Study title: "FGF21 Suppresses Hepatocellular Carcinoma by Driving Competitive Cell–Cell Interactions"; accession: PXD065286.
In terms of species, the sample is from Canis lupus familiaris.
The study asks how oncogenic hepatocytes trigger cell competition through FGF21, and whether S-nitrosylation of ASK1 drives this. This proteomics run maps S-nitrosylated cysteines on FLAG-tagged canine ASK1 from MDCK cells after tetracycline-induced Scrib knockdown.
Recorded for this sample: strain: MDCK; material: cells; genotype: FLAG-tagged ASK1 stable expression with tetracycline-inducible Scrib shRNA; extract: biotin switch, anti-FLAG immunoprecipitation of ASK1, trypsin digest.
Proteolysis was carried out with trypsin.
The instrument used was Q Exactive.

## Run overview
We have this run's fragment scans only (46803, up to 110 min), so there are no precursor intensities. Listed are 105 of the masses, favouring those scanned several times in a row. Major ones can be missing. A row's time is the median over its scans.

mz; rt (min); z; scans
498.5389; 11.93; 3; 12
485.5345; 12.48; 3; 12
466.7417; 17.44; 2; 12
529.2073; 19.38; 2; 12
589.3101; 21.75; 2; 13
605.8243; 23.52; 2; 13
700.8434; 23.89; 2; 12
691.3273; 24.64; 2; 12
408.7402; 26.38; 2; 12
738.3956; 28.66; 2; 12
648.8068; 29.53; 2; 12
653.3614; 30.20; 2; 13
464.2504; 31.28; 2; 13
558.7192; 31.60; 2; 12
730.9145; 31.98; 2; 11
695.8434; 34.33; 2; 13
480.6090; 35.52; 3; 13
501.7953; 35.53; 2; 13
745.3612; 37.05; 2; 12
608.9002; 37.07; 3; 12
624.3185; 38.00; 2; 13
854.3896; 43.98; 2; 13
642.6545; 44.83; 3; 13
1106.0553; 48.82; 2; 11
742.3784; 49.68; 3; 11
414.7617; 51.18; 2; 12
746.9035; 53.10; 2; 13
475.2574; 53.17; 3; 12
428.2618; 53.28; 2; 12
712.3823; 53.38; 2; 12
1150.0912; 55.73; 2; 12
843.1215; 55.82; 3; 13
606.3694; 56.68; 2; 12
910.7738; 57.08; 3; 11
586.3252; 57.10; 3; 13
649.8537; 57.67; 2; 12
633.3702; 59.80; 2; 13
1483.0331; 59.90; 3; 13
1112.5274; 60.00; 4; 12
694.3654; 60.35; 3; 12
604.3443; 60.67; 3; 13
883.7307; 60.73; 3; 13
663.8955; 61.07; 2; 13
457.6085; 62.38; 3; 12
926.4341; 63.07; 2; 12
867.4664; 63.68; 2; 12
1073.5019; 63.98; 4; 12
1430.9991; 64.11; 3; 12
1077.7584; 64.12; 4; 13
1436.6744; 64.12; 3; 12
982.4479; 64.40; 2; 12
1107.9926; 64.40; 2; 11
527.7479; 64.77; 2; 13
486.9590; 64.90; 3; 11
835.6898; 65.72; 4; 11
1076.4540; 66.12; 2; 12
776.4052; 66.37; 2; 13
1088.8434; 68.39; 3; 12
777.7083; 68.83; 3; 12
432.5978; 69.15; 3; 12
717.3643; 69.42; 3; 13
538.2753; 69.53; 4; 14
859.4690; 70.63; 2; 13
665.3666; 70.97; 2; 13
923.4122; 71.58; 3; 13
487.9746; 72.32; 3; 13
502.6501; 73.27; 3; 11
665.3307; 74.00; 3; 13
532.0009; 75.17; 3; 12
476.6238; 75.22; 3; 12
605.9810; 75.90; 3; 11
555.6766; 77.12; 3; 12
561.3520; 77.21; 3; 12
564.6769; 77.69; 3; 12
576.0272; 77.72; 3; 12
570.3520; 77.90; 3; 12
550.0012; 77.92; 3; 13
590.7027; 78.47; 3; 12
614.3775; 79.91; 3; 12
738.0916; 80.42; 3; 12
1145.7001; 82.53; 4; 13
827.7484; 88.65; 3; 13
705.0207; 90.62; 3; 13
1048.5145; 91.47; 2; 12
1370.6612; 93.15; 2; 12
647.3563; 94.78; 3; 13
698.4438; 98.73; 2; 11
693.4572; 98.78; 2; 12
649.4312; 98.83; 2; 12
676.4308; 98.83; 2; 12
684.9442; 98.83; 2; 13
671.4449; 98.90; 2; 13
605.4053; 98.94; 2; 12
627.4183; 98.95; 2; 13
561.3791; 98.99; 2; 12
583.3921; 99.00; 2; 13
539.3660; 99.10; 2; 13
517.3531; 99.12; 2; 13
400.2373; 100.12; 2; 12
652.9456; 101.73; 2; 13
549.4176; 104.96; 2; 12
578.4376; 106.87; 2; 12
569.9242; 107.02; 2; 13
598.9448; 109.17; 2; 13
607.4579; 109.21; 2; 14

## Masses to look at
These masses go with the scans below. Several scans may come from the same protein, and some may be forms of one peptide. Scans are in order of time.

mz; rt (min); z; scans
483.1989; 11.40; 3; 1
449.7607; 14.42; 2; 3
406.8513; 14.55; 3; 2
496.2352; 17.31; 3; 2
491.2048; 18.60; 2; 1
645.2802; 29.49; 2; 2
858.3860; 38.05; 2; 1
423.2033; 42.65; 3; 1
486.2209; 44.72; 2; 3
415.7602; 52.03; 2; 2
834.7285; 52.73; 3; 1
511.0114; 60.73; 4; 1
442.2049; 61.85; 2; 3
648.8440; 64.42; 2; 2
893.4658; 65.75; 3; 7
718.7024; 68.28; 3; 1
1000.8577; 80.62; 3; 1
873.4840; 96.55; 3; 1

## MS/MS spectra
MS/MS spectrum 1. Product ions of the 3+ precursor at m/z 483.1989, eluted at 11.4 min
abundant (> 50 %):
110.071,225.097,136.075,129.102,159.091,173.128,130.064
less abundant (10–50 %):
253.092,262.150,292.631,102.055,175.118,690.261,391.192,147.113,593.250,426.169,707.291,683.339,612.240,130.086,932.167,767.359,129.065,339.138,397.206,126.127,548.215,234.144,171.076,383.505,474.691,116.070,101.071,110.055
Proposed sequence: SHNSWENSDESR (confidence 99%)
Protein: Echinoderm microtubule-associated protein-like 4 (EML4, A0A8C0TUU9)
Fragment ions:
mz,ion
175.118,y1 +R
262.150,y2 +S
391.192,y3 +E
593.250,y5 +SD
707.291,y6 +N
612.240,y10++
225.097,b2 +SH
339.138,b3 +N
426.169,b4 +S
690.261,y6-NH3
102.055,imm. E
110.071,imm. H
159.091,imm. W

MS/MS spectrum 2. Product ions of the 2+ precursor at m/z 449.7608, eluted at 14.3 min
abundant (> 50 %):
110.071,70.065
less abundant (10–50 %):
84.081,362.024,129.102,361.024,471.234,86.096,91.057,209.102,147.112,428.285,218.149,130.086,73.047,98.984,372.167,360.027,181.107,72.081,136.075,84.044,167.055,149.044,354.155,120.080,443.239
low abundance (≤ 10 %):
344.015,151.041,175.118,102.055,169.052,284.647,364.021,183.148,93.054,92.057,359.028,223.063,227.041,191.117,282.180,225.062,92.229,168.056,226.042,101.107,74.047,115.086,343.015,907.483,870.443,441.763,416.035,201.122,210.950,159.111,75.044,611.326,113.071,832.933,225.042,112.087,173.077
Proposed sequence: HAYVPIAK (confidence 99%)
Protein: Transmembrane glycoprotein NMB (LOC119868892, A0A8C0PKR3)
Fragment ions:
mz,ion
147.112,y1 +K
218.149,y2 +A
428.285,y4 +PI
209.102,b2 +HA
372.167,b3 +Y
471.234,b4 +V
284.647,b5++ +P
129.102,y1-H2O
130.086,y1-NH3
201.122,y2-NH3
354.155,b3-H2O
181.107,a2
443.239,a4
282.180,internal PIA
70.065,imm. P
72.081,imm. V
84.081,imm. K-NH3
86.096,imm. L/I
101.107,imm. K
110.071,imm. H
136.075,imm. Y

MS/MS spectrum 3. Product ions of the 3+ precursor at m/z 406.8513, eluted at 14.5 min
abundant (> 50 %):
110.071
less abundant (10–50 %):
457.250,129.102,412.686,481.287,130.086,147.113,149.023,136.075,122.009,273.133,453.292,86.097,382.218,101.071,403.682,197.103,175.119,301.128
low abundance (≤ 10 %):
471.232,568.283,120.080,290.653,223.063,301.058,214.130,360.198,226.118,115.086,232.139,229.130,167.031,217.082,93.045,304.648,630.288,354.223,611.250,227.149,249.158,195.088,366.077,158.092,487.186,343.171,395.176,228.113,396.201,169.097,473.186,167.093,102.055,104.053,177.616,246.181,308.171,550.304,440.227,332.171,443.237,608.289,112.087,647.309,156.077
Proposed sequence: HYLGHTDC[+45.9877]VK (confidence 90%)
Protein: Echinoderm microtubule-associated protein-like 4 (EML4, A0A8C0TUU9)
Fragment ions:
mz,ion
147.113,y1 +K
246.181,y2 +V
395.176,y3 +C[+45.9877]
611.250,y5 +TD
301.128,b2 +HY
471.232,b4 +LG
608.289,b5 +H
304.648,b5++
412.686,b7++ +TD
487.186,b8++ +C[+45.9877]
129.102,y1-H2O
130.086,y1-NH3
396.201,b3-H2O
403.682,b7-H2O++
273.133,a2
443.237,a4
167.093,internal GH-CO
195.088,internal GH
217.082,internal TD
308.171,internal LGH
366.077,internal TDC[+45.9877]
86.097,imm. L/I
110.071,imm. H
136.075,imm. Y

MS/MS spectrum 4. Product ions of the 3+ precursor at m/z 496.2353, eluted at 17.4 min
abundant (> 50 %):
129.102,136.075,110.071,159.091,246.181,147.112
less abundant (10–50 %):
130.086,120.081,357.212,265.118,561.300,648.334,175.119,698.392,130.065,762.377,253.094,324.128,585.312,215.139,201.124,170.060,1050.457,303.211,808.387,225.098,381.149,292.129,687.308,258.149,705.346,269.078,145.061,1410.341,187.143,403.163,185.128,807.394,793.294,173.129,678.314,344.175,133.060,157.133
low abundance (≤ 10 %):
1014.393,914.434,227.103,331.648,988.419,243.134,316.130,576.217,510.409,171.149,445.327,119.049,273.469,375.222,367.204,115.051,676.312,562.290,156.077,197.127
Proposed sequence: LADHGGSSGGSWEVK (confidence 99%)
Protein: RNA-binding protein 10 (RBM10, A0A8P0SJ94)
Fragment ions:
mz,ion
147.112,y1 +K
246.181,y2 +V
375.222,y3 +E
561.300,y4 +W
648.334,y5 +S
762.377,y7 +GG
687.308,y14++
185.128,b2 +LA
129.102,y1-H2O
130.086,y1-NH3
357.212,y3-H2O
344.175,y6-H2O++
157.133,a2
324.128,internal ADH
381.149,internal ADHG
403.163,internal SWE
110.071,imm. H
159.091,imm. W

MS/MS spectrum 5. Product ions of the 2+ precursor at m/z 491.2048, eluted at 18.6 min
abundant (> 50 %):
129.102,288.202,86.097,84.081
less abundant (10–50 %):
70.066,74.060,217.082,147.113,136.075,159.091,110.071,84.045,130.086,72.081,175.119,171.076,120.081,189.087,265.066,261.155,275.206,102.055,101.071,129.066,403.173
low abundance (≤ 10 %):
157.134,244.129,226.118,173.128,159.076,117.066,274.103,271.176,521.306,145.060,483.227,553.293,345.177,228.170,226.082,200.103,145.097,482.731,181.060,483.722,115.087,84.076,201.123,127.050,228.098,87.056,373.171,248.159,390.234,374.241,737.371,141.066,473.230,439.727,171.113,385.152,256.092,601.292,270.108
Proposed sequence: unidentified

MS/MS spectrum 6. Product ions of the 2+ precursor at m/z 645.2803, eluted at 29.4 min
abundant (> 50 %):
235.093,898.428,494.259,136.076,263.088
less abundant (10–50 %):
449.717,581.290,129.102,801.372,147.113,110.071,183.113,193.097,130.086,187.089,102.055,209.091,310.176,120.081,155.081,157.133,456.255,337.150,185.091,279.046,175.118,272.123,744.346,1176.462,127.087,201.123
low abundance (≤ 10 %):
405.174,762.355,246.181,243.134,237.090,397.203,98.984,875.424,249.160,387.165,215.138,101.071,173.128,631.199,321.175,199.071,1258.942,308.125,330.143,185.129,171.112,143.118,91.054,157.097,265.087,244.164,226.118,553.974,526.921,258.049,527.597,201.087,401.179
Proposed sequence: IC[+45.9877]EPGYSPSYK (confidence 90%)
Protein: Cathepsin B (A0A8C0TG06)
Fragment ions:
mz,ion
147.113,y1 +K
310.176,y2 +Y
397.203,y3 +S
494.259,y4 +P
581.290,y5 +S
744.346,y6 +Y
801.372,y7 +G
898.428,y8 +P
449.717,y8++
1176.462,y10 +C[+45.9877]E
263.088,b2 +IC[+45.9877]
129.102,y1-H2O
130.086,y1-NH3
235.093,a2
127.087,internal PG-CO
155.081,internal PG
157.097,internal SP-CO
185.091,internal SP
272.123,internal SPS
279.046,internal C[+45.9877]E
308.125,internal GYS
405.174,internal PGYS
102.055,imm. E
136.076,imm. Y

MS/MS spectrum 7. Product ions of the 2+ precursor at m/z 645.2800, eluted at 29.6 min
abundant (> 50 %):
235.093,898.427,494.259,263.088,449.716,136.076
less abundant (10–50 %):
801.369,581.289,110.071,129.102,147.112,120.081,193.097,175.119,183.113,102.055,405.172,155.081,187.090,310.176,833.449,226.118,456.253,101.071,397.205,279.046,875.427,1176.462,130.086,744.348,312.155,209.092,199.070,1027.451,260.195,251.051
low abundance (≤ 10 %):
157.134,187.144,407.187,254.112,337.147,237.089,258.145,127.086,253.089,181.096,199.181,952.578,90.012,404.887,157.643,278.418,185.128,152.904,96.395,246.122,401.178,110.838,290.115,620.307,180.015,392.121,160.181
The same precursor as scan 6 and at about the same time. Recurring here: that scan's y3, y4, y5, y6, y7, y8, y8++ and y10.
Proposed sequence: IC[+45.9877]EPGYSPSYK (confidence 90%)
Protein: Cathepsin B (A0A8C0TG06)
Fragment ions:
mz,ion
147.112,y1 +K
310.176,y2 +Y
397.205,y3 +S
494.259,y4 +P
581.289,y5 +S
744.348,y6 +Y
801.369,y7 +G
898.427,y8 +P
449.716,y8++
1176.462,y10 +C[+45.9877]E
263.088,b2 +IC[+45.9877]
129.102,y1-H2O
130.086,y1-NH3
235.093,a2
127.086,internal PG-CO
155.081,internal PG
251.051,internal C[+45.9877]E-CO
279.046,internal C[+45.9877]E
405.172,internal PGYS
102.055,imm. E
136.076,imm. Y

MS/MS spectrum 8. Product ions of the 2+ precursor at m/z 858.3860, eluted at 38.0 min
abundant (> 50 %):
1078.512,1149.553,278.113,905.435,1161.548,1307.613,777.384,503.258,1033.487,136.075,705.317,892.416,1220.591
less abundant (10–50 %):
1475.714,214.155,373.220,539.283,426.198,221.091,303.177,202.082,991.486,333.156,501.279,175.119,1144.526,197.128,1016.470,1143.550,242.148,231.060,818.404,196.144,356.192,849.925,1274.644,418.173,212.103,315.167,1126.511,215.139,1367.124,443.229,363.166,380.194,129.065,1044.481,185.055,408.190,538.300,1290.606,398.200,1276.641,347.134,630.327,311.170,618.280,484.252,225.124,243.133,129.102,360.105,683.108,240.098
Proposed sequence: YGGMSAASVDFEQPTR (confidence 99%)
Protein: RNA-binding protein 10 (RBM10, A0A8P0SJ94)
Fragment ions:
mz,ion
175.119,y1 +R
373.220,y3 +PT
501.279,y4 +Q
630.327,y5 +E
777.384,y6 +F
892.416,y7 +D
991.486,y8 +V
1078.512,y9 +S
1149.553,y10 +A
1220.591,y11 +A
1307.613,y12 +S
221.091,b2 +YG
278.113,b3 +G
356.192,y3-NH3
484.252,y4-NH3
1290.606,y12-NH3
136.075,imm. Y
Probably co-isolated: QISNLQQSISDAEQR (2+, m/z 858.93): b2 242.148, y2 303.177, y4 503.258, y5 618.280, y6 705.317, y7 818.404, y8 905.435, y9 1033.487, y10 1161.548, y13 1475.714

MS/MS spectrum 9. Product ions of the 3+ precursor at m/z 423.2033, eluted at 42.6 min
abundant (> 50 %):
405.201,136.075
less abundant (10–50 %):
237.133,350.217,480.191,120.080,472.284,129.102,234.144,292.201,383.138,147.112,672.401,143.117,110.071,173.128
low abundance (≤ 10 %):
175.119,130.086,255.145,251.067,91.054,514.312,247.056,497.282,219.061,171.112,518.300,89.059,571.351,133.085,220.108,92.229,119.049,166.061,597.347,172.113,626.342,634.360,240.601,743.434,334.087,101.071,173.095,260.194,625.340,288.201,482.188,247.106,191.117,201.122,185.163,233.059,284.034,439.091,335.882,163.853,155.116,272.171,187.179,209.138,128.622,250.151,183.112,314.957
Proposed sequence: VHLFQYPC[+45.9877]SK (confidence 90%)
Protein: Echinoderm microtubule-associated protein-like 4 (EML4, A0A8C0TUU9)
Fragment ions:
mz,ion
147.112,y1 +K
234.144,y2 +S
383.138,y3 +C[+45.9877]
480.191,y4 +P
240.601,y4++
237.133,b2 +VH
350.217,b3 +L
497.282,b4 +F
625.340,b5 +Q
129.102,y1-H2O
130.086,y1-NH3
209.138,a2
597.347,a5
334.087,internal PC[+45.9877]S
101.071,imm. Q
110.071,imm. H
120.080,imm. F
136.075,imm. Y

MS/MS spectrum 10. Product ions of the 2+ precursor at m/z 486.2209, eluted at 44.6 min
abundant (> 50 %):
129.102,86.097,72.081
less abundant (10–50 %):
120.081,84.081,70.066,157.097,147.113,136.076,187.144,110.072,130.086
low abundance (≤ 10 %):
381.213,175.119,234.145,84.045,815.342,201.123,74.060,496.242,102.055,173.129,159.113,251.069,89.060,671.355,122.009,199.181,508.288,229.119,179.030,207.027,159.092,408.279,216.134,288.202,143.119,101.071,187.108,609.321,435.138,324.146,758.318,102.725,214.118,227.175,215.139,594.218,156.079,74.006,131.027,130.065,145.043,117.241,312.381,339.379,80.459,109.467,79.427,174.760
Proposed sequence: GVGC[+45.9877]LDFSK (confidence 90%)
Protein: Echinoderm microtubule-associated protein-like 4 (EML4, A0A8C0TUU9)
Fragment ions:
mz,ion
147.113,y1 +K
234.145,y2 +S
381.213,y3 +F
496.242,y4 +D
609.321,y5 +L
758.318,y6 +C[+45.9877]
815.342,y7 +G
157.097,b2 +GV
214.118,b3 +G
130.086,y1-NH3
216.134,y2-H2O
129.102,a2
179.030,internal GC[+45.9877]-CO
201.123,internal LD-CO
207.027,internal GC[+45.9877]
229.119,internal LD
435.138,internal GC[+45.9877]LD
72.081,imm. V
84.081,imm. K-NH3
86.097,imm. L/I
120.081,imm. F

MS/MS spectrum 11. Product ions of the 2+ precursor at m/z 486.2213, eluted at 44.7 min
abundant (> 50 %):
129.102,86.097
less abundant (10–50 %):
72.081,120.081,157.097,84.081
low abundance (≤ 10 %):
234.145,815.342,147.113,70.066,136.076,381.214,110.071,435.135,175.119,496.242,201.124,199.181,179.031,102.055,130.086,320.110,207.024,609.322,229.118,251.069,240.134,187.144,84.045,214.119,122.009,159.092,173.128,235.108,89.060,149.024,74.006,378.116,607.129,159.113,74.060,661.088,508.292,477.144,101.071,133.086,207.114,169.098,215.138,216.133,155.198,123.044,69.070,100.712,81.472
The same precursor as scan 10 and at about the same time. The peaks in common include that scan's b2, b3, y1, y2, y3, y4, y5 and y7.
Proposed sequence: GVGC[+45.9877]LDFSK (confidence 90%)
Protein: Echinoderm microtubule-associated protein-like 4 (EML4, A0A8C0TUU9)
Fragment ions:
mz,ion
147.113,y1 +K
234.145,y2 +S
381.214,y3 +F
496.242,y4 +D
609.322,y5 +L
815.342,y7 +GC[+45.9877]
157.097,b2 +GV
214.119,b3 +G
130.086,y1-NH3
216.133,y2-H2O
129.102,a2
179.031,internal GC[+45.9877]-CO
201.124,internal LD-CO
207.024,internal GC[+45.9877]
207.114,internal FS-CO
229.118,internal LD
235.108,internal FS
320.110,internal GC[+45.9877]L
378.116,internal C[+45.9877]LD
435.135,internal GC[+45.9877]LD
72.081,imm. V
84.081,imm. K-NH3
86.097,imm. L/I
120.081,imm. F

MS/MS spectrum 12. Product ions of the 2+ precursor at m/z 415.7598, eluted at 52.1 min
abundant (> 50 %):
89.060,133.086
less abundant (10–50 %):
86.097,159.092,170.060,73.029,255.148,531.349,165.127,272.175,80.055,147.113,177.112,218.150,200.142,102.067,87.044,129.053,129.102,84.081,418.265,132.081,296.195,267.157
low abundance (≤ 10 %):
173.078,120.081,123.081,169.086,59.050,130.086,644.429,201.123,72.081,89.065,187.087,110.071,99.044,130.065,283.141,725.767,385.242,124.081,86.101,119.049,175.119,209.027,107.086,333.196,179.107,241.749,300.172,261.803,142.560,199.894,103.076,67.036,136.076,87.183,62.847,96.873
Proposed sequence: WLLSLAK (confidence 95%)
Protein: 2',3'-cyclic-nucleotide 3'-phosphodiesterase (CNP, A0A8I3NGU6)
Fragment ions:
mz,ion
147.113,y1 +K
218.150,y2 +A
418.265,y4 +SL
531.349,y5 +L
644.429,y6 +L
300.172,b2 +WL
129.102,y1-H2O
130.086,y1-NH3
201.123,y2-NH3
272.175,a2
385.242,internal LSLA
84.081,imm. K-NH3
86.097,imm. L/I
159.092,imm. W

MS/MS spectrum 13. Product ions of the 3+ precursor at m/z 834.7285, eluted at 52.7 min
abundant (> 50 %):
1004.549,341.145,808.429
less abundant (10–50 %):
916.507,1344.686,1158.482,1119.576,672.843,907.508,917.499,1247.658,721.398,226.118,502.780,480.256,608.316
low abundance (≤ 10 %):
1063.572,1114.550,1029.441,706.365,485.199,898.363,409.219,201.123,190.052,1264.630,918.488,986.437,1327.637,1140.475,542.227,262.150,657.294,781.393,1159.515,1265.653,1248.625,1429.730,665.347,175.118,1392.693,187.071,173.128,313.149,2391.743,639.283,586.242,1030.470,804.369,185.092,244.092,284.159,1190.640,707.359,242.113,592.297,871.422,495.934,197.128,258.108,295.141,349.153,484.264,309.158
Proposed sequence: GDPSGAGSEASLEPGADPVSLQAFSR (confidence 99%)
Protein: RNA-binding protein 10 (RBM10, A0A8P0SJ94)
Fragment ions:
mz,ion
175.118,y1 +R
262.150,y2 +S
409.219,y3 +F
480.256,y4 +A
608.316,y5 +Q
721.398,y6 +L
808.429,y7 +S
907.508,y8 +V
1004.549,y9 +P
502.780,y9++
1119.576,y10 +D
1344.686,y13 +PGA
672.843,y13++
485.199,b6
542.227,b7 +G
1029.441,b12
1158.482,b13 +E
898.363,b11-H2O
1140.475,b13-H2O
242.113,a3
173.128,internal SL-CO
185.092,internal PS
187.071,internal AD
197.128,internal PV
201.123,internal SL
226.118,internal PGA
244.092,internal GAD
284.159,internal PVS
313.149,internal PSGA
341.145,internal PGAD

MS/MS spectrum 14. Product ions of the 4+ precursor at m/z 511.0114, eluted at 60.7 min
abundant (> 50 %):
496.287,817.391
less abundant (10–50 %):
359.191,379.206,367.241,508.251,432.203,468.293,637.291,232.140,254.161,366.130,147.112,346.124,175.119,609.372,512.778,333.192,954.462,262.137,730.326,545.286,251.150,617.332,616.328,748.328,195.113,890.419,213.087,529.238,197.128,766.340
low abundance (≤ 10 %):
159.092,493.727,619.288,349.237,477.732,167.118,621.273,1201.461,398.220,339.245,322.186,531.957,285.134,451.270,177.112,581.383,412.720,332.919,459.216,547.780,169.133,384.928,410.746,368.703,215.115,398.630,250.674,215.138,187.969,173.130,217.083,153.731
Proposed sequence: RPIELSDYIHPVC[+45.9877]LPDK (confidence 90%)
Protein: Prothrombin (F2, P00735, Bos taurus), a common contaminant
Fragment ions:
mz,ion
147.112,y1 +K
262.137,y2 +D
359.191,y3 +P
621.273,y5 +C[+45.9877]L
817.391,y7 +PV
954.462,y8 +H
477.732,y8++
254.161,b2 +RP
367.241,b3 +I
496.287,b4 +E
609.372,b5 +L
349.237,b3-H2O
175.119,b3-H2O++
339.245,a3
468.293,a4
346.124,internal PVC[+45.9877]
366.130,internal SDY
529.238,internal DYIH
Probably co-isolated: FFHLAFEEEFGR (3+, m/z 510.25): y2 232.140, y3 379.206, b3 432.203, y4 508.251, b4 545.286, y5 637.291, y6 766.340

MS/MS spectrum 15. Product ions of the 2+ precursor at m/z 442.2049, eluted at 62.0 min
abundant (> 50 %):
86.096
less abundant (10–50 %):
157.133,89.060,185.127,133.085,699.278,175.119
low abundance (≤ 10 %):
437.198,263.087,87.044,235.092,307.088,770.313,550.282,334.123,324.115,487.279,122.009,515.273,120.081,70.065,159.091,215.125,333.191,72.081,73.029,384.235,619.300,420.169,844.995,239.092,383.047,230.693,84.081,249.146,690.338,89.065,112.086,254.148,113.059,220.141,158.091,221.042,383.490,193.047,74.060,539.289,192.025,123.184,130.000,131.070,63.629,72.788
Proposed sequence: LAC[+45.9877]LLC[+45.9877]R (confidence 90%)
Protein: RNA-binding protein 10 (RBM10, A0A8P0SJ94)
Fragment ions:
mz,ion
175.119,y1 +R
324.115,y2 +C[+45.9877]
437.198,y3 +L
550.282,y4 +L
699.278,y5 +C[+45.9877]
770.313,y6 +A
185.127,b2 +LA
334.123,b3 +C[+45.9877]
158.091,y1-NH3
307.088,y2-NH3
420.169,y3-NH3
157.133,a2
193.047,internal AC[+45.9877]-CO
221.042,internal AC[+45.9877]
235.092,internal C[+45.9877]L-CO
263.087,internal C[+45.9877]L
86.096,imm. L/I
112.086,imm. R-NH3

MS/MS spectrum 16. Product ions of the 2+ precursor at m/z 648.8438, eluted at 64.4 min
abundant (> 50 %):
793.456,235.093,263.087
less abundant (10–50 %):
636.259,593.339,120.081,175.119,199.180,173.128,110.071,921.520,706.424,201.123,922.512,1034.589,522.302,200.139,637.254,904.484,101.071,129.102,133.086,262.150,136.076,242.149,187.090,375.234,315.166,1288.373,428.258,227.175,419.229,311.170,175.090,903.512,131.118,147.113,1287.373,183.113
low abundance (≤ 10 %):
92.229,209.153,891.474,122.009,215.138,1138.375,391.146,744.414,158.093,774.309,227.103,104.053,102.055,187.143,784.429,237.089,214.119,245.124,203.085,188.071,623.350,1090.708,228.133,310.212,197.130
Proposed sequence: LC[+45.9877]LQSIAFISR (confidence 90%)
Protein: Transmembrane protein 33 (TMEM33, A0A8I3NMP3)
Fragment ions:
mz,ion
175.119,y1 +R
262.150,y2 +S
375.234,y3 +I
522.302,y4 +F
593.339,y5 +A
706.424,y6 +I
793.456,y7 +S
921.520,y8 +Q
1034.589,y9 +L
263.087,b2 +LC[+45.9877]
158.093,y1-NH3
245.124,y2-NH3
904.484,y8-NH3
235.093,a2
173.128,internal SI-CO
183.113,internal SI-H2O
201.123,internal SI
242.149,internal LQ
391.146,internal C[+45.9877]LQ
419.229,internal SIAF
101.071,imm. Q
120.081,imm. F

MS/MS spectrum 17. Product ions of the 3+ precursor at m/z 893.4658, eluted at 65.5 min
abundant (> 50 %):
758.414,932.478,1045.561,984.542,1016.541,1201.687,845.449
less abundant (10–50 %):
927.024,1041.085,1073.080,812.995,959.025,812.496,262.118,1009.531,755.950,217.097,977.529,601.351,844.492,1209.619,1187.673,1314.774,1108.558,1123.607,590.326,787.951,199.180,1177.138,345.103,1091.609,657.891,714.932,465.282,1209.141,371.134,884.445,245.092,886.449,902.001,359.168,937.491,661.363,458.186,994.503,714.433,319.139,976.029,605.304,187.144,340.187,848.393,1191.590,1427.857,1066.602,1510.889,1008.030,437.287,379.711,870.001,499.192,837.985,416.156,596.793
Proposed sequence: YNANTIDNDIMLIK[+14.0157]LSSPATLNSR (confidence 35%); anything else (confidence 65%)
Protein: Serine protease 1 (PRSS1, P06871), if the peptide is right
Fragment ions:
mz,ion
590.326,y5
661.363,y6 +A
758.414,y7 +P
379.711,y7++
845.449,y8 +S
932.478,y9 +S
1045.561,y10 +L
1187.673,y11 +K[+14.0157]
359.168,y3-NH3
345.103,internal DND
458.186,internal IDND

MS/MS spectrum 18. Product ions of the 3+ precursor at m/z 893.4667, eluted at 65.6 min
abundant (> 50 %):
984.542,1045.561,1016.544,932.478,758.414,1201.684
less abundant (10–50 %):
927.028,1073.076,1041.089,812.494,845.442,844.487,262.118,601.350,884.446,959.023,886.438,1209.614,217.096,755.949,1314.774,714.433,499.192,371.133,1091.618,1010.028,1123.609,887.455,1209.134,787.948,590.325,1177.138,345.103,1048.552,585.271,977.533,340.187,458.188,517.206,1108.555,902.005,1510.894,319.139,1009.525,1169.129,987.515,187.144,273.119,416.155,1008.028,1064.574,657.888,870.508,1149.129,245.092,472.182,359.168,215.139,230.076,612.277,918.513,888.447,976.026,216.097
Proposed sequence: YNANTIDNDIMLIK[+14.0157]LSSPATLNSR (confidence 15%); YNANTID[+14.0157]NDIMLIKLSSPATLNSR (confidence 10%); YNANTIDND[+14.0157]IMLIKLSSPATLNSR (confidence 10%); anything else (confidence 65%)
Protein: Serine protease 1 (PRSS1, P06871), if the peptide is right
Fragment ions (top candidate):
mz,ion
590.325,y5
758.414,y7 +PA
845.442,y8 +S
932.478,y9 +S
1045.561,y10 +L
359.168,y3-NH3
887.455,parent-H2O+++
345.103,internal DND
458.188,internal IDND

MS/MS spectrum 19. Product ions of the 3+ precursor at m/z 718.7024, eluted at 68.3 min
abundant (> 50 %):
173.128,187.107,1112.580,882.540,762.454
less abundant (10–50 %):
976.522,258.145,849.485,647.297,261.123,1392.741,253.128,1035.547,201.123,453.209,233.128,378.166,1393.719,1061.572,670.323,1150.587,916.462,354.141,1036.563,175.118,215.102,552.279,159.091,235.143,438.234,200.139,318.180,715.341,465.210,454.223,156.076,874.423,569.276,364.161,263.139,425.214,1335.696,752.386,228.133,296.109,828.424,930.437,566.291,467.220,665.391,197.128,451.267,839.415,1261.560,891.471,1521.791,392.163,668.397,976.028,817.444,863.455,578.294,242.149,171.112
Proposed sequence: DVYVVTDHIPVFVTMYQK (confidence 90%)
Protein: Transmembrane glycoprotein NMB (LOC119868892, A0A8C0PKR3)
Fragment ions:
mz,ion
438.234,y3 +YQK
569.276,y4 +M
670.323,y5 +T
916.462,y7 +FV
1112.580,y9 +PV
215.102,b2 +DV
378.166,b3 +Y
258.145,y2-NH3
187.107,a2
354.141,internal TDH
453.209,internal VTDH
Probably co-isolated: TVGLFLQGGKDWSPTLYIR (3+, m/z 717.72): y1 175.118, b2 201.123, y3 451.267, y6 762.454, y7 849.485, y9 1150.587, y11 1335.696

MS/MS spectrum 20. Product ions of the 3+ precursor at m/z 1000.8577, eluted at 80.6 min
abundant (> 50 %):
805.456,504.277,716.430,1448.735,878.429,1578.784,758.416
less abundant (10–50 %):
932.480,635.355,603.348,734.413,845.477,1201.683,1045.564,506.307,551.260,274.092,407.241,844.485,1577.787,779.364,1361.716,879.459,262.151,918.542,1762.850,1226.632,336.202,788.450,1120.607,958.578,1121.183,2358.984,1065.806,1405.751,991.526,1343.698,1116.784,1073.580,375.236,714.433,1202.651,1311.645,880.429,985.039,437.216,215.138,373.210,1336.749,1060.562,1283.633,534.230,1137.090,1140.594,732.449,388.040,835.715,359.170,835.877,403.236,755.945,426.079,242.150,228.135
Proposed sequence: none found

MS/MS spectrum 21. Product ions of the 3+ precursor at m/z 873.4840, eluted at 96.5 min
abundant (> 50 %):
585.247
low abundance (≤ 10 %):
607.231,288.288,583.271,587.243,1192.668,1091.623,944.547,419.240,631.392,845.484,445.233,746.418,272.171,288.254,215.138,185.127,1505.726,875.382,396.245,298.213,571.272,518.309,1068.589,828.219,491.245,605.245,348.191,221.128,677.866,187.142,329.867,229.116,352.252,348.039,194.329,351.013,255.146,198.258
Proposed sequence: AILTSDSPALVGSTITFVVDLVFPR (confidence 99%)
Protein: Transmembrane glycoprotein NMB (LOC119868892, A0A8C0PKR3)
Fragment ions:
mz,ion
272.171,y2 +PR
419.240,y3 +F
518.309,y4 +V
631.392,y5 +L
746.418,y6 +D
845.484,y7 +V
944.547,y8 +V
1091.623,y9 +F
1192.668,y10 +T
185.127,b2 +AI
298.213,b3 +L
1068.589,b11
255.146,y2-NH3
348.191,internal TFV

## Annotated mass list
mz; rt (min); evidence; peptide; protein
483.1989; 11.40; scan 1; SHNSWENSDESR; EML4
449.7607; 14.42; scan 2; HAYVPIAK; Transmembrane glycoprotein NMB (A0A8C0PKR3)
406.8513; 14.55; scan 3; HYLGHTDC[+45.9877]VK; EML4
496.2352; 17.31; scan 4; LADHGGSSGGSWEVK; RBM10
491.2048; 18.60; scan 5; not assigned; -
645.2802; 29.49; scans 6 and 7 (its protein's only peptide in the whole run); IC[+45.9877]EPGYSPSYK; Cathepsin B (A0A8C0TG06) (rests on one peptide)
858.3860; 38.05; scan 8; YGGMSAASVDFEQPTR; RBM10
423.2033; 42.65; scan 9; VHLFQYPC[+45.9877]SK; EML4
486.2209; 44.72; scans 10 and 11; GVGC[+45.9877]LDFSK; EML4
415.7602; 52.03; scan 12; WLLSLAK; CNP
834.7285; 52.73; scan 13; GDPSGAGSEASLEPGADPVSLQAFSR; RBM10
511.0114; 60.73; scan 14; RPIELSDYIHPVC[+45.9877]LPDK; F2 of Bos taurus, a contaminant
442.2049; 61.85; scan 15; LAC[+45.9877]LLC[+45.9877]R; RBM10
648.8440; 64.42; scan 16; LC[+45.9877]LQSIAFISR; TMEM33
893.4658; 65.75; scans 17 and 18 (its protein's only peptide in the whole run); YNANTIDNDIMLIK[+14.0157]LSSPATLNSR (only a guess); PRSS1, if the peptide is right (rests on one peptide)
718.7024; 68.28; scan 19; DVYVVTDHIPVFVTMYQK; Transmembrane glycoprotein NMB (A0A8C0PKR3)
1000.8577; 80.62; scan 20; not assigned; -
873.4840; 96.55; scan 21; AILTSDSPALVGSTITFVVDLVFPR; Transmembrane glycoprotein NMB (A0A8C0PKR3)

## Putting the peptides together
- Scans 1, 3, 9, 10 and 11: 4 peptides of Echinoderm microtubule-associated protein-like 4 (EML4, A0A8C0TUU9). These scans cover residues 195-206, 329-338, 390-398 and 838-847 of its 1006 residues.
- Scans 2, 19 and 21: 3 peptides of Transmembrane glycoprotein NMB (LOC119868892, A0A8C0PKR3). These scans cover residues 123-147, 258-265 and 268-285 of its 597 residues.
- Scans 4, 8, 13 and 15: 4 peptides of RNA-binding protein 10 (RBM10, A0A8P0SJ94). These scans cover residues 98-112, 602-627, 889-895 and 968-983 of its 1060 residues.